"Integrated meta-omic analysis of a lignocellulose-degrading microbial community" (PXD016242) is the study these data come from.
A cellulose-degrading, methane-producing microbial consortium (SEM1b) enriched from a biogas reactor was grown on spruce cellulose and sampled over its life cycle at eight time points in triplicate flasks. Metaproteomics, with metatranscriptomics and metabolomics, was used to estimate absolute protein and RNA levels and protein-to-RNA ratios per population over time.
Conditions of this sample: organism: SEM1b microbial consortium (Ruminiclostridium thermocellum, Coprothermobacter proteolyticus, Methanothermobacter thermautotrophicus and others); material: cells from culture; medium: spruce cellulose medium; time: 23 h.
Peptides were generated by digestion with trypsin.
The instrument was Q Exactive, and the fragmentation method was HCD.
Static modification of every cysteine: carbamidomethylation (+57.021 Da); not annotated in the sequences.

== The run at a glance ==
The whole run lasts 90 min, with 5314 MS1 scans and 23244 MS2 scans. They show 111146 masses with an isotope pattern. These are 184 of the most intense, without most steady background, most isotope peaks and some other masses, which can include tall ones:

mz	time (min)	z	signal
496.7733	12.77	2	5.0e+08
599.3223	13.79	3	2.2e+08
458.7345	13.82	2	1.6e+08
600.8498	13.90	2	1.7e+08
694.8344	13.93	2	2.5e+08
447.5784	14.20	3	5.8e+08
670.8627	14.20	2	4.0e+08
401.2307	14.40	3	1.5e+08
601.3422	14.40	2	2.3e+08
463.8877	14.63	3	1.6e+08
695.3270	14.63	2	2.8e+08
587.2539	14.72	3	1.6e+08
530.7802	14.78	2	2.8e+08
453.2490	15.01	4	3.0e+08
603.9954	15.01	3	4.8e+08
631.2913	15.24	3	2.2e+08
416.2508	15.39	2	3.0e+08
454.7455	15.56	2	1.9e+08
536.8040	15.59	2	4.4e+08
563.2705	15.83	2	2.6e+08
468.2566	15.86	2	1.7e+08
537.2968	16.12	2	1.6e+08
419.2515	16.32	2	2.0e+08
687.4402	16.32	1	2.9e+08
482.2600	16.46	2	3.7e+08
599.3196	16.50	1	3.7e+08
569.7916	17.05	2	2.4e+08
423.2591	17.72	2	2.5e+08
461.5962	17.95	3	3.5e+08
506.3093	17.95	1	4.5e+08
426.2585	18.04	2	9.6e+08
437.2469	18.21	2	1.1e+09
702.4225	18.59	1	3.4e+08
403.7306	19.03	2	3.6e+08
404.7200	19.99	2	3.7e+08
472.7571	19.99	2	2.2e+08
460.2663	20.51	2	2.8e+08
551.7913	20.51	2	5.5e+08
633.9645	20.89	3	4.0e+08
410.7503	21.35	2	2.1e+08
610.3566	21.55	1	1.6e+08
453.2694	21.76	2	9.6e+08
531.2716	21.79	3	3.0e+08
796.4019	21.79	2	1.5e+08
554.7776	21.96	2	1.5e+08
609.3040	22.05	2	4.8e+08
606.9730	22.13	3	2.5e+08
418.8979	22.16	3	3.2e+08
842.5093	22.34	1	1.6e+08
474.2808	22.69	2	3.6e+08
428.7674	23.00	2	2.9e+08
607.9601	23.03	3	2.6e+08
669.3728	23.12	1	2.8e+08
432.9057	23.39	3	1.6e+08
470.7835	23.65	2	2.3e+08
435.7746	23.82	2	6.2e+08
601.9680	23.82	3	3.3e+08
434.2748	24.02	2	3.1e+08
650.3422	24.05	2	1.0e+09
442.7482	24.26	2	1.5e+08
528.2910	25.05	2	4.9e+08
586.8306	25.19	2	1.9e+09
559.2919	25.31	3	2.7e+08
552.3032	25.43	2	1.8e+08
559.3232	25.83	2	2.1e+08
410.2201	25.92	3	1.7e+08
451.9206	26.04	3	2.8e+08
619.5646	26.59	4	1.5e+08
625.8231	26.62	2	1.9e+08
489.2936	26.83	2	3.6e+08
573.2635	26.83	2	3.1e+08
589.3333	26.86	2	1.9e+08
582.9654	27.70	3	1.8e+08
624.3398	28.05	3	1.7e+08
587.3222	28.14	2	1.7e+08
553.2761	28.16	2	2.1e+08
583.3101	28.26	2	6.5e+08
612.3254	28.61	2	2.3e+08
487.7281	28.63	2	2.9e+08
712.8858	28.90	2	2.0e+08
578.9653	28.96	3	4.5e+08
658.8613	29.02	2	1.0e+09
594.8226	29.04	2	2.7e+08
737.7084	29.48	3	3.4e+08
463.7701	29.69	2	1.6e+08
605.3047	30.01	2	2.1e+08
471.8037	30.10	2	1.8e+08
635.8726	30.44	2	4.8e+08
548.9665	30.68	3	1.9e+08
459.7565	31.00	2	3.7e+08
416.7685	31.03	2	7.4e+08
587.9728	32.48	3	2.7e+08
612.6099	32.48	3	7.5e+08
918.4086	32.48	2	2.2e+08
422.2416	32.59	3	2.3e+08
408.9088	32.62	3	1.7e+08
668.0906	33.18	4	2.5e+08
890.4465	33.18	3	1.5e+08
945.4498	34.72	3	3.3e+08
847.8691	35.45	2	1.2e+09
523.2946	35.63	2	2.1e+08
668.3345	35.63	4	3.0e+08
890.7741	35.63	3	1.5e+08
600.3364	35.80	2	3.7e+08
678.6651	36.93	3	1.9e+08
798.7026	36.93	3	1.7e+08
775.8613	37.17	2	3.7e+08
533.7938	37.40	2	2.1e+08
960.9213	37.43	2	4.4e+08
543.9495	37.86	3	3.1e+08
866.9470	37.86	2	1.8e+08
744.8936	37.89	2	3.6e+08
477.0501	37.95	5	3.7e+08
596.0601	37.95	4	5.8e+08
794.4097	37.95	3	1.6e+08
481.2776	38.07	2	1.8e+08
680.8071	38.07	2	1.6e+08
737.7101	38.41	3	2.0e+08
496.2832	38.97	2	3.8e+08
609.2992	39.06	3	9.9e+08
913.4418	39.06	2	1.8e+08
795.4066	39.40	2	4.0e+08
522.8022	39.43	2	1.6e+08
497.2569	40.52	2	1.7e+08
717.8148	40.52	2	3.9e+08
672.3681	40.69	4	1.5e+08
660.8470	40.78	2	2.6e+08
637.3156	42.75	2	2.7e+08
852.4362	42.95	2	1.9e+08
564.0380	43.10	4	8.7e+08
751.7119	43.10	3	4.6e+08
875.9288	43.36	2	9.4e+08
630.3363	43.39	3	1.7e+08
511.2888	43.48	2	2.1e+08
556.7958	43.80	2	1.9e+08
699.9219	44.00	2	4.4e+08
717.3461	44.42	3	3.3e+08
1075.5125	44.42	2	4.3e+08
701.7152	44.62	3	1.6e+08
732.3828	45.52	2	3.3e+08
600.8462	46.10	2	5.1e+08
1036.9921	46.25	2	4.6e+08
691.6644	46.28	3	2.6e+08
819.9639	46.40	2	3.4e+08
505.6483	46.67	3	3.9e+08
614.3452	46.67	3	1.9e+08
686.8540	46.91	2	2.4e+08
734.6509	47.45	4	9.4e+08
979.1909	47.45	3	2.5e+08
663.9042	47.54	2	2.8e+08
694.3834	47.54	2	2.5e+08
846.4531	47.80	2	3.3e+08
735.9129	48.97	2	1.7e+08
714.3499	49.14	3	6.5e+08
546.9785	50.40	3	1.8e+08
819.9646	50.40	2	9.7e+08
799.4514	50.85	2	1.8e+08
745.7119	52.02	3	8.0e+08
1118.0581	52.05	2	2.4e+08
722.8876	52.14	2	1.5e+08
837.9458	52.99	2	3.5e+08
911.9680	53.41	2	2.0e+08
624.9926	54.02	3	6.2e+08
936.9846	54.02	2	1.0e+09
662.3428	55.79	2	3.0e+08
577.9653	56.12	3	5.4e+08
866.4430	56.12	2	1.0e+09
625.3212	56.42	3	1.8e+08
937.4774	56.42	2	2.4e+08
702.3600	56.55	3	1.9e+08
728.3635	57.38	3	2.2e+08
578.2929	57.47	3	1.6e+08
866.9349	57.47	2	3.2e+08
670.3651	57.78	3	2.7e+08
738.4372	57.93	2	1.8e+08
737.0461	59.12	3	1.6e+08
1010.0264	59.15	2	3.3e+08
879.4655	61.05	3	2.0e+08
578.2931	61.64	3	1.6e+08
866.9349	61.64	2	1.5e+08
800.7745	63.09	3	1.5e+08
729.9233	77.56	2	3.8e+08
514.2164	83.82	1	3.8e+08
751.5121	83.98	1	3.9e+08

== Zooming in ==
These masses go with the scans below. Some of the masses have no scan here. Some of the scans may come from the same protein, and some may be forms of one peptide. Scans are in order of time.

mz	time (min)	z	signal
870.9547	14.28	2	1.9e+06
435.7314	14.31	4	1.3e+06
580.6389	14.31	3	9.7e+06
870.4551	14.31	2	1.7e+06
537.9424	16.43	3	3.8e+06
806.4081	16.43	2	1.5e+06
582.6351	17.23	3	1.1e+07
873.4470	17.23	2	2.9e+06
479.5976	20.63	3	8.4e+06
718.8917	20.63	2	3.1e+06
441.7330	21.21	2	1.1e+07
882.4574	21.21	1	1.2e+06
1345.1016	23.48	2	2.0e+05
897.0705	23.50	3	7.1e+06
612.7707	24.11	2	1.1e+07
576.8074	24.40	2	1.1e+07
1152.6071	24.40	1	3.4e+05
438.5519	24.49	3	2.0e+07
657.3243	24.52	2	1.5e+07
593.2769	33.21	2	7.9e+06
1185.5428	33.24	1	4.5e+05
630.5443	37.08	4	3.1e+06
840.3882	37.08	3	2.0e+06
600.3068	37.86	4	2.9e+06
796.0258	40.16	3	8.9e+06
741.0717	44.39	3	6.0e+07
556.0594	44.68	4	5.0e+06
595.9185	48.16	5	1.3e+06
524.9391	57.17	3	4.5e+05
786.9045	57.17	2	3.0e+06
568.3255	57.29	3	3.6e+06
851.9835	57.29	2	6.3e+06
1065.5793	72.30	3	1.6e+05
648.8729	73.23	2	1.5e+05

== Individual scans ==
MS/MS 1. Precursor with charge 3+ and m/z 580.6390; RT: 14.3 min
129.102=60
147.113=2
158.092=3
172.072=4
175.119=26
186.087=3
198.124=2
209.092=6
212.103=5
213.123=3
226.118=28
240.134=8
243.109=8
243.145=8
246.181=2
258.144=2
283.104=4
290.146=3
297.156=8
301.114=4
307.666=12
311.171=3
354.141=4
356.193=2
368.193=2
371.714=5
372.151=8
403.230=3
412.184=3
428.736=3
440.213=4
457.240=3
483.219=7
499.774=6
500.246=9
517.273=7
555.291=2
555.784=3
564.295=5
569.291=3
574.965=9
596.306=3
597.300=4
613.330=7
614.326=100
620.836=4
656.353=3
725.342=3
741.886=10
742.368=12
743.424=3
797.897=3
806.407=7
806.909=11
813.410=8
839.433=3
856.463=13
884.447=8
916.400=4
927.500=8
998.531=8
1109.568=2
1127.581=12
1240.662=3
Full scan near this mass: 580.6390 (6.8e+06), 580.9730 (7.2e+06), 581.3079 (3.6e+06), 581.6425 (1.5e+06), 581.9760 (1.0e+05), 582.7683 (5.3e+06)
Fragment matches: 175.119 = y1 +R; 290.146 = y2 +D; 403.230 = y3 +I; 517.273 = y4 +N; 614.326 = y5 +P; 307.666 = y5²⁺; 371.714 = y6²⁺ +K; 856.463 = y7 +N; 428.736 = y7²⁺; 927.500 = y8 +A; 998.531 = y9 +A; 499.774 = y9²⁺; 1127.581 = y10 +E; 564.295 = y10²⁺; 1240.662 = y11 +I; 620.836 = y11²⁺; 656.353 = y12²⁺ +A; 741.886 = y14²⁺ +GN; 806.407 = y15²⁺ +E; 258.144 = b2 +KE; 500.246 = b5 +GNA; 613.330 = b6 +I; 742.368 = b7 +E; 813.410 = b8 +A; 884.447 = b9 +A; 158.092 = y1-NH3; 597.300 = y5-NH3; 839.433 = y7-NH3; 555.784 = y10-NH3²⁺; 797.897 = y15-NH3²⁺; 240.134 = b2-H2O; 297.156 = b3-H2O; 412.184 = b4-NH3; 483.219 = b5-NH3; 596.306 = b6-NH3; 725.342 = b7-NH3; 574.965 = precursor-NH3³⁺; 172.072 = internal GN; 186.087 = internal NA; 212.103 = internal PN; 243.109 = internal GNA; 243.145 = internal NK; 283.104 = internal EGN-H2O; 301.114 = internal EGN; 356.193 = internal GNAI; 372.151 = internal EGNA; 440.213 = internal PNID; 806.909 = y15²⁺ 13C
Rank 1: KEGNAIEAANKPNIDR
Est. probability: 99%
Protein: 2,3-bisphosphoglycerate-independent phosphoglycerate mutase (gpmI, A3DBQ2, Acetivibrio thermocellus)

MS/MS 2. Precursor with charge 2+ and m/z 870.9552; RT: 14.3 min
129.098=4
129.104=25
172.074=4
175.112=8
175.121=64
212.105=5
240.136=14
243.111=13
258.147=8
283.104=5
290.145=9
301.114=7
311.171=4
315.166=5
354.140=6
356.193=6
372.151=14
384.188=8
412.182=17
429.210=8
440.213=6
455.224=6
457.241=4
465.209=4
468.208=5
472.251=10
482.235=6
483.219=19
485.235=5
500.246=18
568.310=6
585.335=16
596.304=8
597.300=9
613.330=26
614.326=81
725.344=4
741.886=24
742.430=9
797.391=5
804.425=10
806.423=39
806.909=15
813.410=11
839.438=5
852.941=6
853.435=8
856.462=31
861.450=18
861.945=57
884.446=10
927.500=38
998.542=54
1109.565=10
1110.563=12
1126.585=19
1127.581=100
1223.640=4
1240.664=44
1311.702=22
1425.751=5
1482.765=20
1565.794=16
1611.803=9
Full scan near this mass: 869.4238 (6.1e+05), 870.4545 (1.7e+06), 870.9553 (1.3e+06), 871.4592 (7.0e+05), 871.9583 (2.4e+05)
Fragment matches: 175.121 = y1 +R; 290.145 = y2 +D; 614.326 = y5 +PNI; 856.462 = y7 +NK; 927.500 = y8 +A; 998.542 = y9 +A; 1127.581 = y10 +E; 1240.664 = y11 +I; 1311.702 = y12 +A; 1425.751 = y13 +N; 1482.765 = y14 +G; 741.886 = y14²⁺; 1611.803 = y15 +E; 258.147 = b2 +KE; 315.166 = b3 +G; 429.210 = b4 +N; 500.246 = b5 +A; 613.330 = b6 +I; 813.410 = b8 +EA; 884.446 = b9 +A; 1126.585 = b11 +NK; 1223.640 = b12 +P; 1565.794 = b15 +NID; 597.300 = y5-NH3; 839.438 = y7-NH3; 1110.563 = y10-NH3; 240.136 = b2-H2O; 412.182 = b4-NH3; 482.235 = b5-H2O; 483.219 = b5-NH3; 596.304 = b6-NH3; 725.344 = b7-NH3; 1109.565 = b11-NH3; 472.251 = a5; 585.335 = a6; 861.450 = precursor-H2O²⁺; 861.945 = precursor-NH3²⁺; 172.074 = internal GN; 212.105 = internal PN; 243.111 = internal GNA; 283.104 = internal EGN-H2O; 301.114 = internal EGN; 356.193 = internal GNAI; 372.151 = internal EGNA; 440.213 = internal PNID
Rank 1: KEGNAIEAANKPNIDR selected as M+1
Est. probability: 99%
Protein: 2,3-bisphosphoglycerate-independent phosphoglycerate mutase (gpmI, A3DBQ2, Acetivibrio thermocellus)

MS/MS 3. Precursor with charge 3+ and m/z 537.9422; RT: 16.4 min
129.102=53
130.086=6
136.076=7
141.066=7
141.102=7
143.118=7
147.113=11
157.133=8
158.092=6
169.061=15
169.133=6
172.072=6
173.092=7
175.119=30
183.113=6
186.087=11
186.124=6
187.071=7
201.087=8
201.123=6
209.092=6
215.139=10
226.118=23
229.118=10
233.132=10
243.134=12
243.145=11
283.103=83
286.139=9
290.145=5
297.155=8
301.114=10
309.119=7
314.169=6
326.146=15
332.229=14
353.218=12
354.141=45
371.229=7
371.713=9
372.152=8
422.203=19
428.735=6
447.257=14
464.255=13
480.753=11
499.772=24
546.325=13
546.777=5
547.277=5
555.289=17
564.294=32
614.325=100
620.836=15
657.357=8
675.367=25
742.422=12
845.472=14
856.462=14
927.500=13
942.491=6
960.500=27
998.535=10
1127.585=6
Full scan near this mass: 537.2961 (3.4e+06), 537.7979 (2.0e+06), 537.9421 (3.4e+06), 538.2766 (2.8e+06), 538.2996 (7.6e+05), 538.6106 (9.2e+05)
Against scan 1, this peptide measures about 128.09 Da lighter. Recurring here: scan 1's y7, y7²⁺, y8, y9, y9²⁺, y10, y10²⁺ and y11²⁺. Shifted by that mass: that scan's b5 to 372.152 (b4 here).
Fragment matches: 175.119 = y1 +R; 290.145 = y2 +D; 614.325 = y5 +PNI; 742.422 = y6 +K; 371.713 = y6²⁺; 856.462 = y7 +N; 428.735 = y7²⁺; 927.500 = y8 +A; 464.255 = y8²⁺; 998.535 = y9 +A; 499.772 = y9²⁺; 1127.585 = y10 +E; 564.294 = y10²⁺; 620.836 = y11²⁺ +I; 187.071 = b2 +EG; 301.114 = b3 +N; 372.152 = b4 +A; 158.092 = y1-NH3; 555.289 = y10-H2O²⁺; 169.061 = b2-H2O; 283.103 = b3-H2O; 354.141 = b4-H2O; 172.072 = internal GN; 173.092 = internal EA-CO; 186.087 = internal NA; 201.087 = internal EA; 201.123 = internal ID-CO; 215.139 = internal IE-CO; 229.118 = internal ID; 243.134 = internal IE; 243.145 = internal NK; 314.169 = internal AIE
Rank 1: EGNAIEAANKPNIDR
Est. probability: 99%
Protein: 2,3-bisphosphoglycerate-independent phosphoglycerate mutase (gpmI, A3DBQ2, Acetivibrio thermocellus)
Apparently also in the isolation window: LNGIEVDGKK, charge 2, m/z 536.80; its peaks: 147.113 = y1; 332.229 = y3; 447.257 = y4; 546.325 = y5; 675.367 = y6; 845.472 = y8

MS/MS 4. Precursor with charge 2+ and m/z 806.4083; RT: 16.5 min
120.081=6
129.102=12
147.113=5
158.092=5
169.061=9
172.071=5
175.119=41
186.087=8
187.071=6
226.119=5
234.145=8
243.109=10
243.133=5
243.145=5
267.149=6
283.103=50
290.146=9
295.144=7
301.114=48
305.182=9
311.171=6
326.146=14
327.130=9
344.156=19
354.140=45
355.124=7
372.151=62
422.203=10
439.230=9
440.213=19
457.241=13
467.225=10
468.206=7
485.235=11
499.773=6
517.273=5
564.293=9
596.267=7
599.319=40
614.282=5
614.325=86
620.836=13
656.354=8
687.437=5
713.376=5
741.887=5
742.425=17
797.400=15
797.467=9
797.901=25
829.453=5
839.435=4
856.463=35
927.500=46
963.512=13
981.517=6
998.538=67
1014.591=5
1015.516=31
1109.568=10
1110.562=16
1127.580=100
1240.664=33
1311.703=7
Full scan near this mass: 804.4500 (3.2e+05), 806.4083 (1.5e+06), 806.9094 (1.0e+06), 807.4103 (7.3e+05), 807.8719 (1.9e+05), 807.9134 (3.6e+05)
Same neutral mass as scan 3, at another charge and at about the same time. Recurring here: that scan's y6, y7, y8, y9, y9²⁺, y10, y10²⁺ and y11²⁺.
Fragment matches: 175.119 = y1 +R; 290.146 = y2 +D; 517.273 = y4 +NI; 614.325 = y5 +P; 742.425 = y6 +K; 856.463 = y7 +N; 927.500 = y8 +A; 998.538 = y9 +A; 499.773 = y9²⁺; 1127.580 = y10 +E; 564.293 = y10²⁺; 1240.664 = y11 +I; 620.836 = y11²⁺; 1311.703 = y12 +A; 656.354 = y12²⁺; 713.376 = y13²⁺ +N; 741.887 = y14²⁺ +G; 187.071 = b2 +EG; 301.114 = b3 +N; 372.151 = b4 +A; 485.235 = b5 +I; 614.282 = b6 +E; 158.092 = y1-NH3; 839.435 = y7-NH3; 981.517 = y9-NH3; 1109.568 = y10-H2O; 1110.562 = y10-NH3; 169.061 = b2-H2O; 283.103 = b3-H2O; 354.140 = b4-H2O; 355.124 = b4-NH3; 467.225 = b5-H2O; 468.206 = b5-NH3; 596.267 = b6-H2O; 344.156 = a4; 457.241 = a5; 797.400 = precursor-H2O²⁺; 797.901 = precursor-NH3²⁺; 172.071 = internal GN; 186.087 = internal NA; 243.109 = internal GNA; 243.133 = internal IE; 243.145 = internal NK; 440.213 = internal PNID
Rank 1: EGNAIEAANKPNIDR
Est. probability: 99%
Protein: 2,3-bisphosphoglycerate-independent phosphoglycerate mutase (gpmI, A3DBQ2, Acetivibrio thermocellus)

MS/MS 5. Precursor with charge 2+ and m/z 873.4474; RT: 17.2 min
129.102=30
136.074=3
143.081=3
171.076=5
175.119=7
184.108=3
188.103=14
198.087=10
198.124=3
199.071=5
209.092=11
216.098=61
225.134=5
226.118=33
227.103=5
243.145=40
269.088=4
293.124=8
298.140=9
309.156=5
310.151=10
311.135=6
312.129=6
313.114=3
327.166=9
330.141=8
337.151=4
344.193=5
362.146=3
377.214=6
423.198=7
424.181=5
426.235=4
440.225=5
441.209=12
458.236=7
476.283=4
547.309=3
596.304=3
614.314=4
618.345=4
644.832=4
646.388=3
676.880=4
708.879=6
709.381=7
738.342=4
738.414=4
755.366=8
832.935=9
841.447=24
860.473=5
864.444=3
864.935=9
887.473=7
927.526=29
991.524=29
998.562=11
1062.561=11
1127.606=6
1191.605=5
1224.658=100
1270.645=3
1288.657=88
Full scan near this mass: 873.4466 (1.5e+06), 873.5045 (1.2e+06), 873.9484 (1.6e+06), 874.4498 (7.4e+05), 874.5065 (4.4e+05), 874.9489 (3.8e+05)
Fragment matches: 175.119 = y1 +R; 377.214 = y3 +TT; 476.283 = y4 +V; 991.524 = y9; 1062.561 = y10 +A; 1191.605 = y11 +E; 596.304 = y11²⁺; 1288.657 = y12 +P; 644.832 = y12²⁺; 708.879 = y13²⁺ +K; 216.098 = b2 +NT; 330.141 = b3 +N; 458.236 = b4 +K; 755.366 = b7 +PEA; 927.526 = y9-CH4SO; 998.562 = y10-CH4SO; 1127.606 = y11-CH4SO; 1224.658 = y12-CH4SO; 1270.645 = y12-H2O; 676.880 = y13-CH4SO²⁺; 198.087 = b2-H2O; 199.071 = b2-NH3; 312.129 = b3-H2O; 313.114 = b3-NH3; 440.225 = b4-H2O; 441.209 = b4-NH3; 738.342 = b7-NH3; 188.103 = a2; 841.447 = precursor-CH4SO²⁺; 864.444 = precursor-H2O²⁺; 864.935 = precursor-NH3²⁺; 209.092 = internal PE-H2O; 226.118 = internal APG; 227.103 = internal PE; 243.145 = internal NK; 298.140 = internal PEA; 327.166 = internal APGT; 344.193 = internal TNK; 426.235 = internal KPEA; 709.381 = y13²⁺ 13C
Rank 1: NTNKPEAPGTM(ox)IVTTR
Est. probability: 99%
Protein: Aspartokinase (lysC, L7VND7, Thermoclostridium stercorarium)

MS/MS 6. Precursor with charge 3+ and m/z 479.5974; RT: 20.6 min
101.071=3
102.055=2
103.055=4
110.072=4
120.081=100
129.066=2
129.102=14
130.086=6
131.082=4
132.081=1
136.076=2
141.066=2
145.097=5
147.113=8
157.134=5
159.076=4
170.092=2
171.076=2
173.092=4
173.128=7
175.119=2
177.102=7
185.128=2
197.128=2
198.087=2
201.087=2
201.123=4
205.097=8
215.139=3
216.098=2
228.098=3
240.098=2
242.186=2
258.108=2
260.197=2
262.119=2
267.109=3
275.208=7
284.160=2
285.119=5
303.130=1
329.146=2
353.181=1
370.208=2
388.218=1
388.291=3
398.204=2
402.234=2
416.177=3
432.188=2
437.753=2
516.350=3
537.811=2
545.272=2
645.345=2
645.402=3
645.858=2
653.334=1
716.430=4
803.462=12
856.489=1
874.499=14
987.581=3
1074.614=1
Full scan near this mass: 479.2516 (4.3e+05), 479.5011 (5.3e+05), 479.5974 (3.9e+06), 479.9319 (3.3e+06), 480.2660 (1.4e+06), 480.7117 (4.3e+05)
Fragment matches: 147.113 = y1 +K; 388.291 = y3 +VK(me); 516.350 = y4 +Q; 716.430 = y6 +AE; 803.462 = y7 +S; 402.234 = y7²⁺; 874.499 = y8 +A; 437.753 = y8²⁺; 987.581 = y9 +L; 1074.614 = y10 +S; 537.811 = y10²⁺; 205.097 = b2 +FG; 262.119 = b3 +G; 129.102 = y1-H2O; 130.086 = y1-NH3; 856.489 = y8-H2O; 432.188 = b5-H2O; 545.272 = b6-H2O; 177.102 = a2; 131.082 = internal GT-CO; 141.066 = internal GT-H2O; 157.134 = internal LA-CO; 159.076 = internal GT; 173.092 = internal AE-CO; 173.128 = internal SL-CO; 185.128 = internal LA; 198.087 = internal GGT-H2O; 201.087 = internal AE; 201.123 = internal SL; 216.098 = internal GGT; 240.098 = internal EQ-H2O; 242.186 = internal VK(me); 258.108 = internal EQ; 303.130 = internal GGTS; 329.146 = internal AEQ; 416.177 = internal SAEQ; 101.071 = imm(Q); 102.055 = imm(E); 120.081 = imm(F)
Rank 1: FGGTSLASAEQVK(me)K
Est. probability: 40%
Alternatives: FGGTSLASAE(me)QVKK (prob. 15%)
Positional isomers that this scan does not fully resolve.
Protein: Aspartokinase (lysC, L7VND7, Thermoclostridium stercorarium), if the peptide is right

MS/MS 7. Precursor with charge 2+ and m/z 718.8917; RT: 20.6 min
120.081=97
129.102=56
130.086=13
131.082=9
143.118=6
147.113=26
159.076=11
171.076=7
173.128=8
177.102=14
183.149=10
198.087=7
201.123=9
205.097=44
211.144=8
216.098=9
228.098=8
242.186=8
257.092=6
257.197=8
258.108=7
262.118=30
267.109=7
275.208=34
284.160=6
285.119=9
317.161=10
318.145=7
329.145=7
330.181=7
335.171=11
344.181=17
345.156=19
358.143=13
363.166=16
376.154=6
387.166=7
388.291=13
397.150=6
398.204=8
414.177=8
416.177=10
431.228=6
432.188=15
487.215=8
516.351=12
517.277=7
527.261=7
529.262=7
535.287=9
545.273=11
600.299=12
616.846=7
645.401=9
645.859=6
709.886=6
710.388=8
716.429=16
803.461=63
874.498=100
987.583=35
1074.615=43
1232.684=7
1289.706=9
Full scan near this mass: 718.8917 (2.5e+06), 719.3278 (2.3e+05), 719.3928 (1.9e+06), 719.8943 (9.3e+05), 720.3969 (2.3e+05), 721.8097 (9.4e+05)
Fragment matches: nothing assigned
Rank 1: no reliable match

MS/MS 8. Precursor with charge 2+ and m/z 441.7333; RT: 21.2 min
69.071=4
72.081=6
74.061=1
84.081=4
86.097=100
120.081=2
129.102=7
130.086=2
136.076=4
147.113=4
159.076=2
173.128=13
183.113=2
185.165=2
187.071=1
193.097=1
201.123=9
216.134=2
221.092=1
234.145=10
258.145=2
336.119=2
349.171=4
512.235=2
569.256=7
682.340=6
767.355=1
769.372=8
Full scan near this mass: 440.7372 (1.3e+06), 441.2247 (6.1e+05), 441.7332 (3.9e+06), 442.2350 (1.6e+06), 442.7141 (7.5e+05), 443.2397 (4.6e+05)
Fragment matches: 147.113 = y1 +K; 234.145 = y2 +S; 349.171 = y3 +D; 512.235 = y4 +Y; 569.256 = y5 +G; 682.340 = y6 +L; 769.372 = y7 +S; 201.123 = b2 +IS; 129.102 = y1-H2O; 130.086 = y1-NH3; 216.134 = y2-H2O; 183.113 = b2-H2O; 173.128 = a2; 193.097 = internal GY-CO; 221.092 = internal GY; 258.145 = internal SLG; 336.119 = internal GYD; 84.081 = imm(K-NH3); 86.097 = imm(L/I); 136.076 = imm(Y)
Rank 1: ISLGYDSK
Est. probability: 99%
Protein: Aspartokinase (lysC, L7VND7, Thermoclostridium stercorarium)

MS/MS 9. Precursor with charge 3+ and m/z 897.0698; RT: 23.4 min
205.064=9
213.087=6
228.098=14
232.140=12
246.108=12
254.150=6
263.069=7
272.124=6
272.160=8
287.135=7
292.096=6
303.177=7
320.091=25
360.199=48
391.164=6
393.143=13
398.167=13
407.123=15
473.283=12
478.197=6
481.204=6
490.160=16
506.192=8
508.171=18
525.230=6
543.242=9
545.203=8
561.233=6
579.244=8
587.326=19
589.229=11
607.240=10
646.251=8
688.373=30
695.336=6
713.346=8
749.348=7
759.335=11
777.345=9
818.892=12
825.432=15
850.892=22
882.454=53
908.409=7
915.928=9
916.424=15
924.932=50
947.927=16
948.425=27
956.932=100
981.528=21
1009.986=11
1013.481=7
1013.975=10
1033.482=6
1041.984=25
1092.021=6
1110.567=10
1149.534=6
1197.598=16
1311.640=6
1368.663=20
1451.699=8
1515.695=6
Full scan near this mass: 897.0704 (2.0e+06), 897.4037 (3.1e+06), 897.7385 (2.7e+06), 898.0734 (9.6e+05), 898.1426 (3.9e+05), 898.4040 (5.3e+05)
Fragment matches: 232.140 = y2 +GR; 303.177 = y3 +A; 360.199 = y4 +G; 473.283 = y5 +I; 587.326 = y6 +N; 688.373 = y7 +T; 825.432 = y8 +H; 882.454 = y9 +G; 981.528 = y10 +V; 1110.567 = y11 +E; 1197.598 = y12 +S; 1311.640 = y13 +N; 1368.663 = y14 +G; 1515.695 = y15 +M(ox); 850.892 = y17²⁺ +GQ; 908.409 = y18²⁺ +D; 956.932 = y19²⁺ +P; 1013.481 = y20²⁺ +L; 1041.984 = y21²⁺ +G; 246.108 = b3 +TSG; 393.143 = b4 +M(ox); 508.171 = b5 +D; 607.240 = b6 +V; 777.345 = b8 +GL; 1451.699 = y15-CH4SO; 749.348 = y15-H2O²⁺; 818.892 = y17-CH4SO²⁺; 924.932 = y19-CH4SO²⁺; 947.927 = y19-H2O²⁺; 948.425 = y19-NH3²⁺; 1009.986 = y21-CH4SO²⁺; 228.098 = b3-H2O; 490.160 = b5-H2O; 543.242 = b6-CH4SO; 589.229 = b6-H2O; 646.251 = b7-H2O; 713.346 = b8-CH4SO; 759.335 = b8-H2O; 579.244 = a6; 205.064 = internal GM(ox); 213.087 = internal PD; 263.069 = internal M(ox)D; 272.124 = internal DVG; 292.096 = internal SGM(ox); 320.091 = internal GM(ox)D; 398.167 = internal PDGQ; 407.123 = internal SGM(ox)D; 545.203 = internal PDGQM(ox); 1013.975 = y20²⁺ 13C
Rank 1: TSGM(ox)DVGLPDGQM(ox)GNSEVGHTNIGAGR
Est. probability: 99%
Protein: 2,3-bisphosphoglycerate-independent phosphoglycerate mutase (gpmI, A3DBQ2, Acetivibrio thermocellus)

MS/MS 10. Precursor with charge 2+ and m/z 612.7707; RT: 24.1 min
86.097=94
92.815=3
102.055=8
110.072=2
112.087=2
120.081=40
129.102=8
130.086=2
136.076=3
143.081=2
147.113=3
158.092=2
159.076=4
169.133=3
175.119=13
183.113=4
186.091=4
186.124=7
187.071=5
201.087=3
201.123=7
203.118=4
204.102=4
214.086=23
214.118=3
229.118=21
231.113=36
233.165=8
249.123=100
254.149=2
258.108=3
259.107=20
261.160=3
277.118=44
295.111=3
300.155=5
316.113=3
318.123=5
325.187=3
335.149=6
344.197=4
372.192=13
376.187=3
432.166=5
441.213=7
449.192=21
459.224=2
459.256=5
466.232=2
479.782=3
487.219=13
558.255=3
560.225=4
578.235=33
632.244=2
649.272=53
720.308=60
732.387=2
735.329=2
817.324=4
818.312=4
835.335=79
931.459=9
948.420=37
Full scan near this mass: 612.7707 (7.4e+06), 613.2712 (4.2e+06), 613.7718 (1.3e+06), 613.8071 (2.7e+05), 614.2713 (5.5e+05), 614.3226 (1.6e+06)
Fragment matches: 175.119 = y1 +R; 335.149 = y2 +C; 449.192 = y3 +N; 578.235 = y4 +E; 649.272 = y5 +A; 720.308 = y6 +A; 835.335 = y7 +D; 948.420 = y8 +L; 277.118 = b2 +EF; 158.092 = y1-NH3; 318.123 = y2-NH3; 432.166 = y3-NH3; 560.225 = y4-H2O; 632.244 = y5-NH3; 817.324 = y7-H2O; 818.312 = y7-NH3; 259.107 = b2-H2O; 372.192 = b3-H2O; 487.219 = b4-H2O; 558.255 = b5-H2O; 102.055 = a1; 249.123 = a2; 143.081 = internal AA; 159.076 = internal DA-CO; 187.071 = internal DA; 201.087 = internal AE; 201.123 = internal LD-CO; 229.118 = internal LD; 233.165 = internal FL-CO; 258.108 = internal DAA; 261.160 = internal FL; 300.155 = internal LDA; 376.187 = internal FLD; 86.097 = imm(L/I); 112.087 = imm(R-NH3); 120.081 = imm(F)
Rank 1: EFLDAAENCR
Est. probability: 99%
Protein: 2,3-bisphosphoglycerate-independent phosphoglycerate mutase (gpmI, A3DBQ2, Acetivibrio thermocellus)

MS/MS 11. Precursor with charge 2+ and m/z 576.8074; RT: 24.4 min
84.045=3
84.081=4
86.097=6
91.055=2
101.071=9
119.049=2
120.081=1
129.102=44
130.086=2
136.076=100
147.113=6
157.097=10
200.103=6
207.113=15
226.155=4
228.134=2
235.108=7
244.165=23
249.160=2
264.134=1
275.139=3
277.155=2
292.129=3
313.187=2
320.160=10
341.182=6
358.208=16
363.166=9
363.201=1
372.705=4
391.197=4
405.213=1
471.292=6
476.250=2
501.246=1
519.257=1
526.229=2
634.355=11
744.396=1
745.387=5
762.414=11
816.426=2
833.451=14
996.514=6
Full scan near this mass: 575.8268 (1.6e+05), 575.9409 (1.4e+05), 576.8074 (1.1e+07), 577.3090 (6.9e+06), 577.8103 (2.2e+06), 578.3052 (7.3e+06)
Fragment matches: 147.113 = y1 +K; 244.165 = y2 +P; 358.208 = y3 +N; 471.292 = y4 +I; 634.355 = y5 +Y; 762.414 = y6 +Q; 833.451 = y7 +A; 996.514 = y8 +Y; 157.097 = b2 +GV; 320.160 = b3 +Y; 391.197 = b4 +A; 519.257 = b5 +Q; 130.086 = y1-NH3; 226.155 = y2-H2O; 341.182 = y3-NH3; 745.387 = y6-NH3; 816.426 = y7-NH3; 501.246 = b5-H2O; 129.102 = a2; 363.201 = a4; 200.103 = internal AQ; 207.113 = internal YA-CO; 228.134 = internal IN; 235.108 = internal YA; 249.160 = internal YI-CO; 264.134 = internal QY-CO; 277.155 = internal YI; 292.129 = internal QY; 363.166 = internal YAQ; 405.213 = internal QYI; 476.250 = internal AQYI; 526.229 = internal YAQY; 84.045 = imm(Q-NH3); 84.081 = imm(K-NH3); 86.097 = imm(L/I); 101.071 = imm(Q); 136.076 = imm(Y)
Rank 1: GVYAQYINPK
Est. probability: 99%
Protein: Aspartokinase (lysC, L7VND7, Thermoclostridium stercorarium)

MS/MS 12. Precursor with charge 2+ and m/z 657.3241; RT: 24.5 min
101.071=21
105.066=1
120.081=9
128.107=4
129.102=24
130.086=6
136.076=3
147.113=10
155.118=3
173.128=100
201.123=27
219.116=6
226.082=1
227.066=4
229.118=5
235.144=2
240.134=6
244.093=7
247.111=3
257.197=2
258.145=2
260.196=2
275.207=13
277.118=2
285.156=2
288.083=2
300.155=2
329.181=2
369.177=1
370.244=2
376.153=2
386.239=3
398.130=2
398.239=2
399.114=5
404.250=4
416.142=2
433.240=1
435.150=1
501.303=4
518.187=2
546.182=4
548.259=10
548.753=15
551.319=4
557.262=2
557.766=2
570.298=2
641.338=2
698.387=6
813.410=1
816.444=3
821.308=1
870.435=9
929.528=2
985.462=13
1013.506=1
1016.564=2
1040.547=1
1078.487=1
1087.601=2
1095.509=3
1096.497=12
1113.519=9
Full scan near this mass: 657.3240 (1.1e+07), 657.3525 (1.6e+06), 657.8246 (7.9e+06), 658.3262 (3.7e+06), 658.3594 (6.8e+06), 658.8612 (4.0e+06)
Fragment matches: 147.113 = y1 +K; 275.207 = y2 +K; 404.250 = y3 +E; 551.319 = y4 +F; 698.387 = y5 +F; 813.410 = y6 +D; 870.435 = y7 +G; 985.462 = y8 +D; 1113.519 = y9 +Q; 557.262 = y9²⁺; 201.123 = b2 +SI; 329.181 = b3 +Q; 129.102 = y1-H2O; 130.086 = y1-NH3; 257.197 = y2-H2O; 386.239 = y3-H2O; 1095.509 = y9-H2O; 1096.497 = y9-NH3; 548.259 = y9-H2O²⁺; 548.753 = y9-NH3²⁺; 173.128 = a2; 240.134 = internal EK-H2O; 244.093 = internal QD; 258.145 = internal EK; 277.118 = internal FE; 288.083 = internal DGD; 416.142 = internal QDGD; 435.150 = internal DGDF; 101.071 = imm(Q); 120.081 = imm(F); 557.766 = y9²⁺ 13C
Rank 1: SIQDGDFFEKK
Est. probability: 99%
Protein: 2,3-bisphosphoglycerate-independent phosphoglycerate mutase (gpmI, A3DBQ2, Acetivibrio thermocellus)

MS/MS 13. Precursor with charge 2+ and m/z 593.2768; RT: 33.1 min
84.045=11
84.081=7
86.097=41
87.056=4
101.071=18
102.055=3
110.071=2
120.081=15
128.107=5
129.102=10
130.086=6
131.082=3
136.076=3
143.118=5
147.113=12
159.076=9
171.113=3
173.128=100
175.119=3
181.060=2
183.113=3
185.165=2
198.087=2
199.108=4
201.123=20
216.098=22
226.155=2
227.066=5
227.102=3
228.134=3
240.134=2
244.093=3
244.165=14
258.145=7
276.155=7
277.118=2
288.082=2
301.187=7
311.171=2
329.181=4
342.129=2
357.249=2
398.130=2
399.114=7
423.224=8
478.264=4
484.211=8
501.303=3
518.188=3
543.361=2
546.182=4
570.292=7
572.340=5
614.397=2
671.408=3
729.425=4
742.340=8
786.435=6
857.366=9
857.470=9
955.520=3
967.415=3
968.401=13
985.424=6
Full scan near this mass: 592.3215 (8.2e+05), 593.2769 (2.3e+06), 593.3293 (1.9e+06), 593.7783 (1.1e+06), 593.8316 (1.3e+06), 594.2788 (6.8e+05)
Relative to scan 12, this peptide measures about 128.09 Da lighter. Recurring here: scan 12's b2, b3 and y1. Shifted by that mass: scan 12's y3 to 276.155 (y2 here), y4 to 423.224 (y3 here), y5 to 570.292 (y4 here), y7 to 742.340 (y6 here), y8 to 857.366 (y7 here).
Fragment matches: 147.113 = y1 +K; 276.155 = y2 +E; 423.224 = y3 +F; 570.292 = y4 +F; 742.340 = y6 +GD; 857.366 = y7 +D; 985.424 = y8 +Q; 201.123 = b2 +SI; 329.181 = b3 +Q; 129.102 = y1-H2O; 130.086 = y1-NH3; 258.145 = y2-H2O; 967.415 = y8-H2O; 968.401 = y8-NH3; 183.113 = b2-H2O; 311.171 = b3-H2O; 173.128 = a2; 301.187 = a3; 216.098 = internal QD-CO; 244.093 = internal QD; 277.118 = internal FE; 288.082 = internal DGD; 84.045 = imm(E-H2O); 84.081 = imm(K-NH3); 86.097 = imm(L/I); 101.071 = imm(Q); 102.055 = imm(E); 120.081 = imm(F)
Rank 1: SIQDGDFFEK
Est. probability: 99%
Protein: 2,3-bisphosphoglycerate-independent phosphoglycerate mutase (gpmI, A3DBQ2, Acetivibrio thermocellus)

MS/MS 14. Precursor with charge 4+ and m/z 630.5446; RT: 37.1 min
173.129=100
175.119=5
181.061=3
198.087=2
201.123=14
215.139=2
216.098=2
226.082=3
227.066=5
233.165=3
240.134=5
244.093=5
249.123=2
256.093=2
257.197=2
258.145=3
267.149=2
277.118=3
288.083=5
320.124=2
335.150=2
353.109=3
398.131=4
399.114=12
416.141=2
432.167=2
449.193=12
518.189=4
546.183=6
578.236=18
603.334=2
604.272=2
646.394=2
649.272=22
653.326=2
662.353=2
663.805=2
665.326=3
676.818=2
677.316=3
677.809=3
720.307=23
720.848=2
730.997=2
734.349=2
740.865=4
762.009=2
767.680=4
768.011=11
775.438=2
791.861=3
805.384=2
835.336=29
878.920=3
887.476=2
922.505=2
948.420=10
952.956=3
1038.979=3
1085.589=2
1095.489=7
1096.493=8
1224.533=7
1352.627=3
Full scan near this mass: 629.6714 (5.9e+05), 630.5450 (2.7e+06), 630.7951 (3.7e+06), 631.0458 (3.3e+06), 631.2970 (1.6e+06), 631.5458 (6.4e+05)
Against scan 10, the neutral mass is about 1294.62 Da heavier. Shared peaks include that scan's y1, y2, y3, y4, y5, y6, y7 and y8.
Fragment matches: 175.119 = y1 +R; 335.150 = y2 +C; 449.193 = y3 +N; 578.236 = y4 +E; 649.272 = y5 +A; 720.307 = y6 +A; 835.336 = y7 +D; 948.420 = y8 +L; 1095.489 = y9 +F; 1224.533 = y10 +E; 1352.627 = y11 +K; 676.818 = y11²⁺; 740.865 = y12²⁺ +K; 805.384 = y13²⁺ +E; 878.920 = y14²⁺ +F; 730.997 = y18³⁺; 201.123 = b2 +SI; 432.167 = y3-NH3; 173.129 = a2; 216.098 = internal QD-CO; 240.134 = internal EK-H2O; 244.093 = internal QD; 249.123 = internal FE-CO; 257.197 = internal KK; 258.145 = internal EK; 277.118 = internal FE; 288.083 = internal DGD; 320.124 = internal GDF; 416.141 = internal QDGD; 677.316 = y11²⁺ 13C; 1096.493 = y9 13C
Rank 1: SIQDGDFFEKKEFLDAAENCR
Est. probability: 99%
Protein: 2,3-bisphosphoglycerate-independent phosphoglycerate mutase (gpmI, A3DBQ2, Acetivibrio thermocellus)

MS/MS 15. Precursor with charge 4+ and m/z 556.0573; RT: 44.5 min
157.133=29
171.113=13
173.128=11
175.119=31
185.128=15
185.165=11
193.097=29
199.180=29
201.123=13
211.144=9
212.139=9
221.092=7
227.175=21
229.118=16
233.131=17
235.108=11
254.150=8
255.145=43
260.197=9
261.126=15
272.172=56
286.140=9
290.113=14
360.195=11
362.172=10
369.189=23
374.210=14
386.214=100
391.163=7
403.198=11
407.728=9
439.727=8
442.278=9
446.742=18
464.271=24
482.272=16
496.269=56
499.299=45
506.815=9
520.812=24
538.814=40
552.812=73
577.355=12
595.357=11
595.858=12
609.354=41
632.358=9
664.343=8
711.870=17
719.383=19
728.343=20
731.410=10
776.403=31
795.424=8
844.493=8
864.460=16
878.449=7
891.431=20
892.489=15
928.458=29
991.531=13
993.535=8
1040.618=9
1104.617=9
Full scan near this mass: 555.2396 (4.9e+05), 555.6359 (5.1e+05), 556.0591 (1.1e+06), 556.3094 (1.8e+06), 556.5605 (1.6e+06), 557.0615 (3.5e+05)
Fragment matches: 175.119 = y1 +R; 272.172 = y2 +P; 386.214 = y3 +N; 499.299 = y4 +I; 719.383 = y6 +YG; 360.195 = y6²⁺; 776.403 = y7 +G; 891.431 = y8 +D; 391.163 = b3 +M(ox)KD; 731.410 = b6 +KLV; 878.449 = b7 +M(ox); 439.727 = b7²⁺; 991.531 = b8 +L; 496.269 = b8²⁺; 1104.617 = b9 +I; 552.812 = b9²⁺; 609.354 = b10²⁺ +I; 255.145 = y2-NH3; 369.189 = y3-NH3; 482.272 = y4-NH3; 212.139 = b2-CH4SO; 1040.618 = b9-CH4SO; 171.113 = internal GI; 193.097 = internal GY-CO; 199.180 = internal LI-CO; 201.123 = internal LD-CO; 221.092 = internal GY; 227.175 = internal LI; 229.118 = internal LD; 233.131 = internal M(ox)L-CO; 261.126 = internal M(ox)L; 286.140 = internal LDG; 374.210 = internal M(ox)LI
Rank 1: M(ox)KDKLVM(ox)LIILDGYGINPR
Est. probability: 99%
Protein: 2,3-bisphosphoglycerate-independent phosphoglycerate mutase (gpmI, A3DBQ2, Acetivibrio thermocellus)

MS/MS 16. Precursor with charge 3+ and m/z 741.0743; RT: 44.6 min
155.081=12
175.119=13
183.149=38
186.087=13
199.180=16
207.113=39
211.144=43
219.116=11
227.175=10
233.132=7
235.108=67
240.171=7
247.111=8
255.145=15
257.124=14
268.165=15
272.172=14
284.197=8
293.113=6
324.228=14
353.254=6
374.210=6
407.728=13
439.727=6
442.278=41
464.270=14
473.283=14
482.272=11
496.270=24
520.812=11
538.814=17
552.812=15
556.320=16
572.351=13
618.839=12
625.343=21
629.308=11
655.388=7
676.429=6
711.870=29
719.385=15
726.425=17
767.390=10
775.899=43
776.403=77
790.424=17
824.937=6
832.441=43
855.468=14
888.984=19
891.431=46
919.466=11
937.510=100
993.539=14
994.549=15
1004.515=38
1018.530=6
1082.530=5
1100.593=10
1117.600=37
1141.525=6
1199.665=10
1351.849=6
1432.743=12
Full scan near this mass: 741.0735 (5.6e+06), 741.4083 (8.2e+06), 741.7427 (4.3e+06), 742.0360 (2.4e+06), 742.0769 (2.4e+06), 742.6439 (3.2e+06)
Same neutral mass as scan 15, in a different charge state and at about the same time. The peaks in common include scan 15's b7²⁺, b8²⁺, b9²⁺, y1, y2, y6, y7 and y8.
Fragment matches: 175.119 = y1 +R; 272.172 = y2 +P; 556.320 = y5 +GIN; 719.385 = y6 +Y; 776.403 = y7 +G; 891.431 = y8 +D; 1004.515 = y9 +L; 1117.600 = y10 +I; 439.727 = b7²⁺; 496.270 = b8²⁺ +L; 552.812 = b9²⁺ +I; 255.145 = y2-NH3; 482.272 = y4-NH3; 824.937 = b14-NH3²⁺; 374.210 = internal M(ox)LI; 473.283 = internal LVM(ox)L
Rank 1: M(ox)KDKLVM(ox)LIILDGYGINPR
Est. probability: 99%
Protein: 2,3-bisphosphoglycerate-independent phosphoglycerate mutase (gpmI, A3DBQ2, Acetivibrio thermocellus)

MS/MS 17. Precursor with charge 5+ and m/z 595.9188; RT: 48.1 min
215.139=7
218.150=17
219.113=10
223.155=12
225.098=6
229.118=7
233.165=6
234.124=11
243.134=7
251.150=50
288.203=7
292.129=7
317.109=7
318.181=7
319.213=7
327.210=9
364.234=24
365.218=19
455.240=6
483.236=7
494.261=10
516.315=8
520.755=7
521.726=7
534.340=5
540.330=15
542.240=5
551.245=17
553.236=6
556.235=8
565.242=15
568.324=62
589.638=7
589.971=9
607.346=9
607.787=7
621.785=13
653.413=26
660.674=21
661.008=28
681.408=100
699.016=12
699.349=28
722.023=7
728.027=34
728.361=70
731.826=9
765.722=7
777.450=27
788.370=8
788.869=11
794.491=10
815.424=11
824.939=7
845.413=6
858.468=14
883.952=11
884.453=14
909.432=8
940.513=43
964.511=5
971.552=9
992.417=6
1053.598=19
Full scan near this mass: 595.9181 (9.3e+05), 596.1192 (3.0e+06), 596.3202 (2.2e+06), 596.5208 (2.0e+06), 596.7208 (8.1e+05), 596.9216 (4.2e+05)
Fragment matches: 218.150 = y2 +AK; 365.218 = y3 +F; 494.261 = y4 +E; 607.346 = y5 +L; 777.450 = y7 +GL; 940.513 = y8 +Y; 1053.598 = y9 +L; 815.424 = y14²⁺; 883.952 = y15²⁺ +H; 589.638 = y15³⁺; 660.674 = y18³⁺ +GGV; 699.016 = y19³⁺ +D; 728.027 = y20³⁺ +S; 765.722 = y21³⁺ +L; 251.150 = b2 +LH; 364.234 = b3 +L; 568.324 = b5 +FG; 681.408 = b6 +L; 794.491 = b7 +L; 884.453 = b17-H2O²⁺; 223.155 = a2; 540.330 = a5; 653.413 = a6; 215.139 = internal LE-CO; 219.113 = internal FA; 225.098 = internal HS; 243.134 = internal LE; 317.109 = internal SDGG; 318.181 = internal LFG; 455.240 = internal HLFG; 589.971 = y15³⁺ 13C; 661.008 = y18³⁺ 13C; 699.349 = y19³⁺ 13C; 728.361 = y20³⁺ 13C
Rank 1: LHLFGLLSDGGVHSHNTHLYGLLEFAK
Est. probability: 99%
Protein: 2,3-bisphosphoglycerate-independent phosphoglycerate mutase (gpmI, A3DBQ2, Acetivibrio thermocellus)

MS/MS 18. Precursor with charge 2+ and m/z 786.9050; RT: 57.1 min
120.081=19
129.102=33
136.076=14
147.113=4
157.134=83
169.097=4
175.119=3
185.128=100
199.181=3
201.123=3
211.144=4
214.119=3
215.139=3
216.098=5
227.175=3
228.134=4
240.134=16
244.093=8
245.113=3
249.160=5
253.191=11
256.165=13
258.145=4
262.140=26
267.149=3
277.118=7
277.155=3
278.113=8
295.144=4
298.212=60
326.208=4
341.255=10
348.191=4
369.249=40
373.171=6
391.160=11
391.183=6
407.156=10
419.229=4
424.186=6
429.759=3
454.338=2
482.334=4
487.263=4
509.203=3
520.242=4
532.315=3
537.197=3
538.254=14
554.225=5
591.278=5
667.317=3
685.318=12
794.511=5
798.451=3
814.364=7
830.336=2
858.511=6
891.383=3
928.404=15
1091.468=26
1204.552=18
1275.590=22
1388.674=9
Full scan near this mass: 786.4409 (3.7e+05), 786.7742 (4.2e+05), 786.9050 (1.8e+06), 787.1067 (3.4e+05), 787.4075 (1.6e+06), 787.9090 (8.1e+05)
Fragment matches: 262.140 = y2 +KD; 391.183 = y3 +E; 538.254 = y4 +F; 685.318 = y5 +F; 814.364 = y6 +E; 928.404 = y7 +N; 1091.468 = y8 +Y; 1204.552 = y9 +L; 1275.590 = y10 +A; 1388.674 = y11 +I; 185.128 = b2 +AI; 298.212 = b3 +I; 369.249 = b4 +A; 482.334 = b5 +L; 245.113 = y2-NH3; 373.171 = y3-H2O; 520.242 = y4-H2O; 157.134 = a2; 341.255 = a4; 454.338 = a5; 199.181 = internal II-CO; 216.098 = internal NE-CO; 227.175 = internal II; 240.134 = internal EK-H2O; 244.093 = internal NE; 249.160 = internal LY-CO; 258.145 = internal EK; 267.149 = internal FF-CO; 277.118 = internal EF; 277.155 = internal LY; 278.113 = internal YN; 295.144 = internal FF; 348.191 = internal ALY; 391.160 = internal NEF; 407.156 = internal YNE; 424.186 = internal EFF; 554.225 = internal YNEF; 120.081 = imm(F); 136.076 = imm(Y)
Rank 1: AIIALYNEFFEKD
Est. probability: 99%
Protein: Aspartokinase (lysC, L7VND7, Thermoclostridium stercorarium)

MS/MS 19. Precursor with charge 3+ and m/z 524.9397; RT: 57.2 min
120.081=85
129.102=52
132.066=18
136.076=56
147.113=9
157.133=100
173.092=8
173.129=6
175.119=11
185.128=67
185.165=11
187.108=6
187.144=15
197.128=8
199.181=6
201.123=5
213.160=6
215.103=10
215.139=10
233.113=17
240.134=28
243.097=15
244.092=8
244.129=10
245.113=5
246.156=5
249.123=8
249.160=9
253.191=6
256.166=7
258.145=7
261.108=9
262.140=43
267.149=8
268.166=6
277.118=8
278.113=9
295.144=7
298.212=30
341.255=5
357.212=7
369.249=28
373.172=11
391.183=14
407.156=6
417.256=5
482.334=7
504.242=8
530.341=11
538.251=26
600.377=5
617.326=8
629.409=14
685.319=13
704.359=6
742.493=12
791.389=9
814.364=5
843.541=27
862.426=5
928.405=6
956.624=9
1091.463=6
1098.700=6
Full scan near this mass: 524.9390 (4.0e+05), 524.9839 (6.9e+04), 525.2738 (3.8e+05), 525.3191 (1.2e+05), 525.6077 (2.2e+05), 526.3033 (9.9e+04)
The same neutral mass as scan 18, at another charge and at about the same time. Recurring here: scan 18's b5, y2, y3, y4, y5, y6, y7 and y8.
Fragment matches: 262.140 = y2 +KD; 391.183 = y3 +E; 538.251 = y4 +F; 685.319 = y5 +F; 814.364 = y6 +E; 928.405 = y7 +N; 1091.463 = y8 +Y; 185.128 = b2 +AI; 298.212 = b3 +I; 369.249 = b4 +A; 482.334 = b5 +L; 244.129 = y2-H2O; 245.113 = y2-NH3; 373.172 = y3-H2O; 157.133 = a2; 341.255 = a4; 240.134 = internal EK-H2O; 244.092 = internal NE; 249.123 = internal EF-CO; 258.145 = internal EK; 267.149 = internal FF-CO; 277.118 = internal EF; 278.113 = internal YN; 295.144 = internal FF; 407.156 = internal YNE; 120.081 = imm(F); 136.076 = imm(Y)
Rank 1: AIIALYNEFFEKD
Est. probability: 99%
Protein: Aspartokinase (lysC, L7VND7, Thermoclostridium stercorarium)

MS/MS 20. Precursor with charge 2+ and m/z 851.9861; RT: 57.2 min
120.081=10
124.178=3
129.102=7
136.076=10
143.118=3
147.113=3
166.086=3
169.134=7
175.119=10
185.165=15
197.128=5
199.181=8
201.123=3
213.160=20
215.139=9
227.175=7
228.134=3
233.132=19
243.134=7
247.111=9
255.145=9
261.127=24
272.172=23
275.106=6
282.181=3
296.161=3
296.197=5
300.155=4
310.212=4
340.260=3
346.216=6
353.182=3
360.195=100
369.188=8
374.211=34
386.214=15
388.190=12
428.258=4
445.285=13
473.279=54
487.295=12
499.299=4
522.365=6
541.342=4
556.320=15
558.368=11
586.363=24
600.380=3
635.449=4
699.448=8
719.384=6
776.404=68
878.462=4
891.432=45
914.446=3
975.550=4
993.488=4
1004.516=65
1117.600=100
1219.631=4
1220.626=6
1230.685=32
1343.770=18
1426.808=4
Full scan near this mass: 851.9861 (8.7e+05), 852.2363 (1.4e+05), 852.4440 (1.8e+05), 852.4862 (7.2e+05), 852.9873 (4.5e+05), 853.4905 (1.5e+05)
Relative to scan 15, this peptide measures about 518.24 Da lighter. Shared peaks include scan 15's y1, y2, y3, y4, y6, y7 and y8. Moved by the same mass: scan 15's b8 to 473.279 (b4 here), b9 to 586.363 (b5 here).
Fragment matches: 175.119 = y1 +R; 272.172 = y2 +P; 386.214 = y3 +N; 499.299 = y4 +I; 556.320 = y5 +G; 719.384 = y6 +Y; 776.404 = y7 +G; 891.432 = y8 +D; 1004.516 = y9 +L; 1117.600 = y10 +I; 1230.685 = y11 +I; 1343.770 = y12 +L; 213.160 = b2 +LV; 360.195 = b3 +M(ox); 473.279 = b4 +L; 586.363 = b5 +I; 699.448 = b6 +I; 255.145 = y2-NH3; 369.188 = y3-NH3; 1426.808 = y13-CH4SO; 296.197 = b3-CH4SO; 522.365 = b5-CH4SO; 635.449 = b6-CH4SO; 185.165 = a2; 445.285 = a4; 558.368 = a5; 199.181 = internal LI-CO; 227.175 = internal LI; 228.134 = internal IN; 233.132 = internal M(ox)L-CO; 247.111 = internal VM(ox); 261.127 = internal M(ox)L; 340.260 = internal LII; 374.211 = internal M(ox)LI; 487.295 = internal M(ox)LII; 136.076 = imm(Y)
Rank 1: LVM(ox)LIILDGYGINPR
Est. probability: 99%
Protein: 2,3-bisphosphoglycerate-independent phosphoglycerate mutase (gpmI, A3DBQ2, Acetivibrio thermocellus)

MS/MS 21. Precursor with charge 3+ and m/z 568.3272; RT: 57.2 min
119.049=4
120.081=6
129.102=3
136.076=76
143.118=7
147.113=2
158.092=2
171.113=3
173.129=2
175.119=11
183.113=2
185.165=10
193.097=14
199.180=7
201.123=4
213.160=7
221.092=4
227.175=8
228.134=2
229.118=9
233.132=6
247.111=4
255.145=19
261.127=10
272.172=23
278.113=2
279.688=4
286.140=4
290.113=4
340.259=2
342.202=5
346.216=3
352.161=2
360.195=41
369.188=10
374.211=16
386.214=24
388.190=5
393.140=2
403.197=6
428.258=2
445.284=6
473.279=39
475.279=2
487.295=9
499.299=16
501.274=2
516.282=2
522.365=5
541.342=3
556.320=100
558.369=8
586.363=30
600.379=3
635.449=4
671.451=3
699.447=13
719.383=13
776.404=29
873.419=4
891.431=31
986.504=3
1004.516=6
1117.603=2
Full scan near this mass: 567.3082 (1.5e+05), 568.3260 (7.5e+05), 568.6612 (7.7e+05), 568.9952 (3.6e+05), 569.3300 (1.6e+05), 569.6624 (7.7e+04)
Same neutral mass as scan 20, in a different charge state and at about the same time. The peaks in common include that scan's y3, y4, y5, y6, y7, y8, y9 and y10.
Fragment matches: 175.119 = y1 +R; 272.172 = y2 +P; 386.214 = y3 +N; 499.299 = y4 +I; 556.320 = y5 +G; 719.383 = y6 +Y; 776.404 = y7 +G; 891.431 = y8 +D; 1004.516 = y9 +L; 1117.603 = y10 +I; 213.160 = b2 +LV; 360.195 = b3 +M(ox); 473.279 = b4 +L; 586.363 = b5 +I; 699.447 = b6 +I; 158.092 = y1-NH3; 255.145 = y2-NH3; 369.188 = y3-NH3; 873.419 = y8-H2O; 986.504 = y9-H2O; 522.365 = b5-CH4SO; 635.449 = b6-CH4SO; 185.165 = a2; 445.284 = a4; 558.369 = a5; 671.451 = a6; 143.118 = internal GI-CO; 171.113 = internal GI; 193.097 = internal GY-CO; 199.180 = internal LI-CO; 201.123 = internal LD-CO; 221.092 = internal GY; 227.175 = internal LI; 228.134 = internal IN; 229.118 = internal LD; 233.132 = internal M(ox)L-CO; 247.111 = internal VM(ox); 261.127 = internal M(ox)L; 278.113 = internal GYG; 286.140 = internal LDG; 340.259 = internal LII; 342.202 = internal ILD; 374.211 = internal M(ox)LI; 393.140 = internal DGYG; 487.295 = internal M(ox)LII; 136.076 = imm(Y)
Rank 1: LVM(ox)LIILDGYGINPR
Est. probability: 99%
Protein: 2,3-bisphosphoglycerate-independent phosphoglycerate mutase (gpmI, A3DBQ2, Acetivibrio thermocellus)

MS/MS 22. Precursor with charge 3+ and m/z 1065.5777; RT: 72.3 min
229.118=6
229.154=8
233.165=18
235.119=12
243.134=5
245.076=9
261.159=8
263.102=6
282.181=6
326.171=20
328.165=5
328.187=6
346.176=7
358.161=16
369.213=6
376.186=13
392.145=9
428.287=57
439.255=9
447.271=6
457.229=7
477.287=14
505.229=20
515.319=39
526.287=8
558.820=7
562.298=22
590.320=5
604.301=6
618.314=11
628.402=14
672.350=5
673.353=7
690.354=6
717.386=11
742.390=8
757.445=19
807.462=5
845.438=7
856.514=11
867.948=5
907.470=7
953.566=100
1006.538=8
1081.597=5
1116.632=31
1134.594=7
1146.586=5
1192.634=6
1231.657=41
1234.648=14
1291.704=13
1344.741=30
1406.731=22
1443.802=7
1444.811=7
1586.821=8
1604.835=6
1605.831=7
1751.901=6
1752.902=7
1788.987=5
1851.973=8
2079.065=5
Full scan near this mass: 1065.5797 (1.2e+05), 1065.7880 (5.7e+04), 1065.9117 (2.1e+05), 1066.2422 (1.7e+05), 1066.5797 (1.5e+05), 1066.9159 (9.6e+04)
Fragment matches: 428.287 = y4; 515.319 = y5 +S; 628.402 = y6 +I; 757.445 = y7 +E; 856.514 = y8 +V; 953.566 = y9 +P; 477.287 = y9²⁺; 1116.632 = y10 +Y; 558.820 = y10²⁺; 1231.657 = y11 +D; 1344.741 = y12 +L; 1443.802 = y13 +V; 1788.987 = y16 +PTF; 261.159 = b2 +LF; 376.186 = b3 +D; 505.229 = b4 +E; 618.314 = b5 +L; 717.386 = b6 +V; 845.438 = b7 +Q; 1192.634 = b10 +PHL; 1291.704 = b11 +V; 1406.731 = b12 +D; 1604.835 = b14 +PT; 1751.901 = b15 +F; 2079.065 = b18 +VLD; 1586.821 = b14-H2O; 867.948 = b15-NH3²⁺; 233.165 = a2; 590.320 = a5; 229.118 = internal LD; 235.119 = internal PH; 243.134 = internal EL; 245.076 = internal DE; 263.102 = internal FD; 282.181 = internal PLA; 326.171 = internal PVE; 328.165 = internal PTF-H2O; 328.187 = internal LVD; 346.176 = internal PTF; 358.161 = internal DEL; 369.213 = internal SPLA; 392.145 = internal FDE; 439.255 = internal PVEI; 447.271 = internal PHLV; 457.229 = internal DELV; 526.287 = internal PVEIS; 562.298 = internal PHLVD; 673.353 = internal PTFVLD; 1444.811 = y13 13C; 1605.831 = b14 13C; 1752.902 = b15 13C
Rank 1: LFDELVQPHLVDPTFVLDYPVEISPLAK
Est. probability: 99%
Protein: Lysine--tRNA ligase (lysS, B5Y9H4, Coprothermobacter proteolyticus)

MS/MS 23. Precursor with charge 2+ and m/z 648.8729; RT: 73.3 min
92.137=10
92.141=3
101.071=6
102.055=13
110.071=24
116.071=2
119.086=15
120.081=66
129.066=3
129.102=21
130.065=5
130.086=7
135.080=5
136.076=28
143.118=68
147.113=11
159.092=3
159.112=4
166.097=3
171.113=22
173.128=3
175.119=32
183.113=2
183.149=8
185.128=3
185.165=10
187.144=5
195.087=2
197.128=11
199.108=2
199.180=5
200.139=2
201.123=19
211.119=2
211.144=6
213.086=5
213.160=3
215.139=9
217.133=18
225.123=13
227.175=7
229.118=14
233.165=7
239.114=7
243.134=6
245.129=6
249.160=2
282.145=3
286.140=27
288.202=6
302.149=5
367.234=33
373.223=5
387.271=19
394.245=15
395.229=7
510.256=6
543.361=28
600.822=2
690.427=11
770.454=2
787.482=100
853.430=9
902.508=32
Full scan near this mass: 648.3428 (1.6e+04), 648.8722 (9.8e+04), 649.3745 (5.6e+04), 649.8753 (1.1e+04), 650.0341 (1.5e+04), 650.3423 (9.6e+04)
Fragment matches: 175.119 = y1 +R; 288.202 = y2 +I; 387.271 = y3 +V; 543.361 = y5 +GV; 690.427 = y6 +F; 787.482 = y7 +P; 394.245 = y7²⁺; 902.508 = y8 +D; 225.123 = b2 +(pyro)-QL; 282.145 = b3 +G; 395.229 = b4 +I; 510.256 = b5 +D; 770.454 = y7-NH3; 197.128 = a2; 367.234 = a4; 143.118 = internal LG-CO; 171.113 = internal LG; 185.165 = internal VI-CO; 201.123 = internal ID-CO; 213.086 = internal DP; 213.160 = internal VI; 217.133 = internal PF-CO; 229.118 = internal ID; 245.129 = internal PF; 286.140 = internal GID; 302.149 = internal PFG; 101.071 = imm(Q); 120.081 = imm(F)
Rank 1: (pyro)-QLGIDPFGVVIR
Est. probability: 99%
Protein: Lysine--tRNA ligase (lysS, B5Y9H4, Coprothermobacter proteolyticus)

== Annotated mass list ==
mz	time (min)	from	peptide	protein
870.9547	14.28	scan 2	KEGNAIEAANKPNIDR selected as M+1	gpmI
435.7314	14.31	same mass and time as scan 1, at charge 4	KEGNAIEAANKPNIDR	gpmI
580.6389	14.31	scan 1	KEGNAIEAANKPNIDR	gpmI
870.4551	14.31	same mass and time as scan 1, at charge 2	KEGNAIEAANKPNIDR	gpmI
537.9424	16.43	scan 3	EGNAIEAANKPNIDR	gpmI
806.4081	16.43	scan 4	EGNAIEAANKPNIDR	gpmI
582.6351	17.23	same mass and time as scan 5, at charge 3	NTNKPEAPGTM(ox)IVTTR	lysC
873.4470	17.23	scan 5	NTNKPEAPGTM(ox)IVTTR	lysC
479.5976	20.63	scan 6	FGGTSLASAEQVK(me)K (only a guess)	lysC, if the peptide is right
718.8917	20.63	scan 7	unknown	-
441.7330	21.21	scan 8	ISLGYDSK	lysC
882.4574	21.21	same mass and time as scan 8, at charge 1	ISLGYDSK	lysC
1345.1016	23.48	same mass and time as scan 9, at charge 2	TSGM(ox)DVGLPDGQM(ox)GNSEVGHTNIGAGR	gpmI
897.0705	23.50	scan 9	TSGM(ox)DVGLPDGQM(ox)GNSEVGHTNIGAGR	gpmI
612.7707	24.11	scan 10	EFLDAAENCR	gpmI
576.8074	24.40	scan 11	GVYAQYINPK	lysC
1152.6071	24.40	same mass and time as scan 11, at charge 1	GVYAQYINPK	lysC
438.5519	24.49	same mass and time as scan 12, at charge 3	SIQDGDFFEKK	gpmI
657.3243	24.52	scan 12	SIQDGDFFEKK	gpmI
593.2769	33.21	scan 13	SIQDGDFFEK	gpmI
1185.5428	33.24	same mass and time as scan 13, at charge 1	SIQDGDFFEK	gpmI
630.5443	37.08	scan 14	SIQDGDFFEKKEFLDAAENCR	gpmI
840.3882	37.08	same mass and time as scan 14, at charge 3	SIQDGDFFEKKEFLDAAENCR	gpmI
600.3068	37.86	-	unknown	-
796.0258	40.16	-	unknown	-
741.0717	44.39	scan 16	M(ox)KDKLVM(ox)LIILDGYGINPR	gpmI
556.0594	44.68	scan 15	M(ox)KDKLVM(ox)LIILDGYGINPR	gpmI
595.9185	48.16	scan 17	LHLFGLLSDGGVHSHNTHLYGLLEFAK	gpmI
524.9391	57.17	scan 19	AIIALYNEFFEKD	lysC
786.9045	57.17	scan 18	AIIALYNEFFEKD	lysC
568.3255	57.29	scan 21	LVM(ox)LIILDGYGINPR	gpmI
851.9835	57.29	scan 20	LVM(ox)LIILDGYGINPR	gpmI
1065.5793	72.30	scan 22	LFDELVQPHLVDPTFVLDYPVEISPLAK	lysS
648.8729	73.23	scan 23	(pyro)-QLGIDPFGVVIR	lysS

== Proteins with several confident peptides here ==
- Scans 1, 2, 3, 4, 9, 10, 12, 13, 14, 15, 16, 17, 20 and 21: 10 peptides of 2,3-bisphosphoglycerate-independent phosphoglycerate mutase (gpmI, A3DBQ2, Acetivibrio thermocellus). These scans cover residues 1-35, 47-73, 85-105 and 111-137 of its 511 residues.
- Scans 5, 8, 11, 18 and 19: 4 peptides of Aspartokinase (lysC, L7VND7, Thermoclostridium stercorarium). These scans cover residues 101-108, 135-144, 276-291 and 439-451 of its 451 residues. Scan 6 may belong here too.
- Scans 22 and 23: 2 peptides of Lysine--tRNA ligase (lysS, B5Y9H4, Coprothermobacter proteolyticus). These scans cover residues 16-27 and 349-376 of its 491 residues.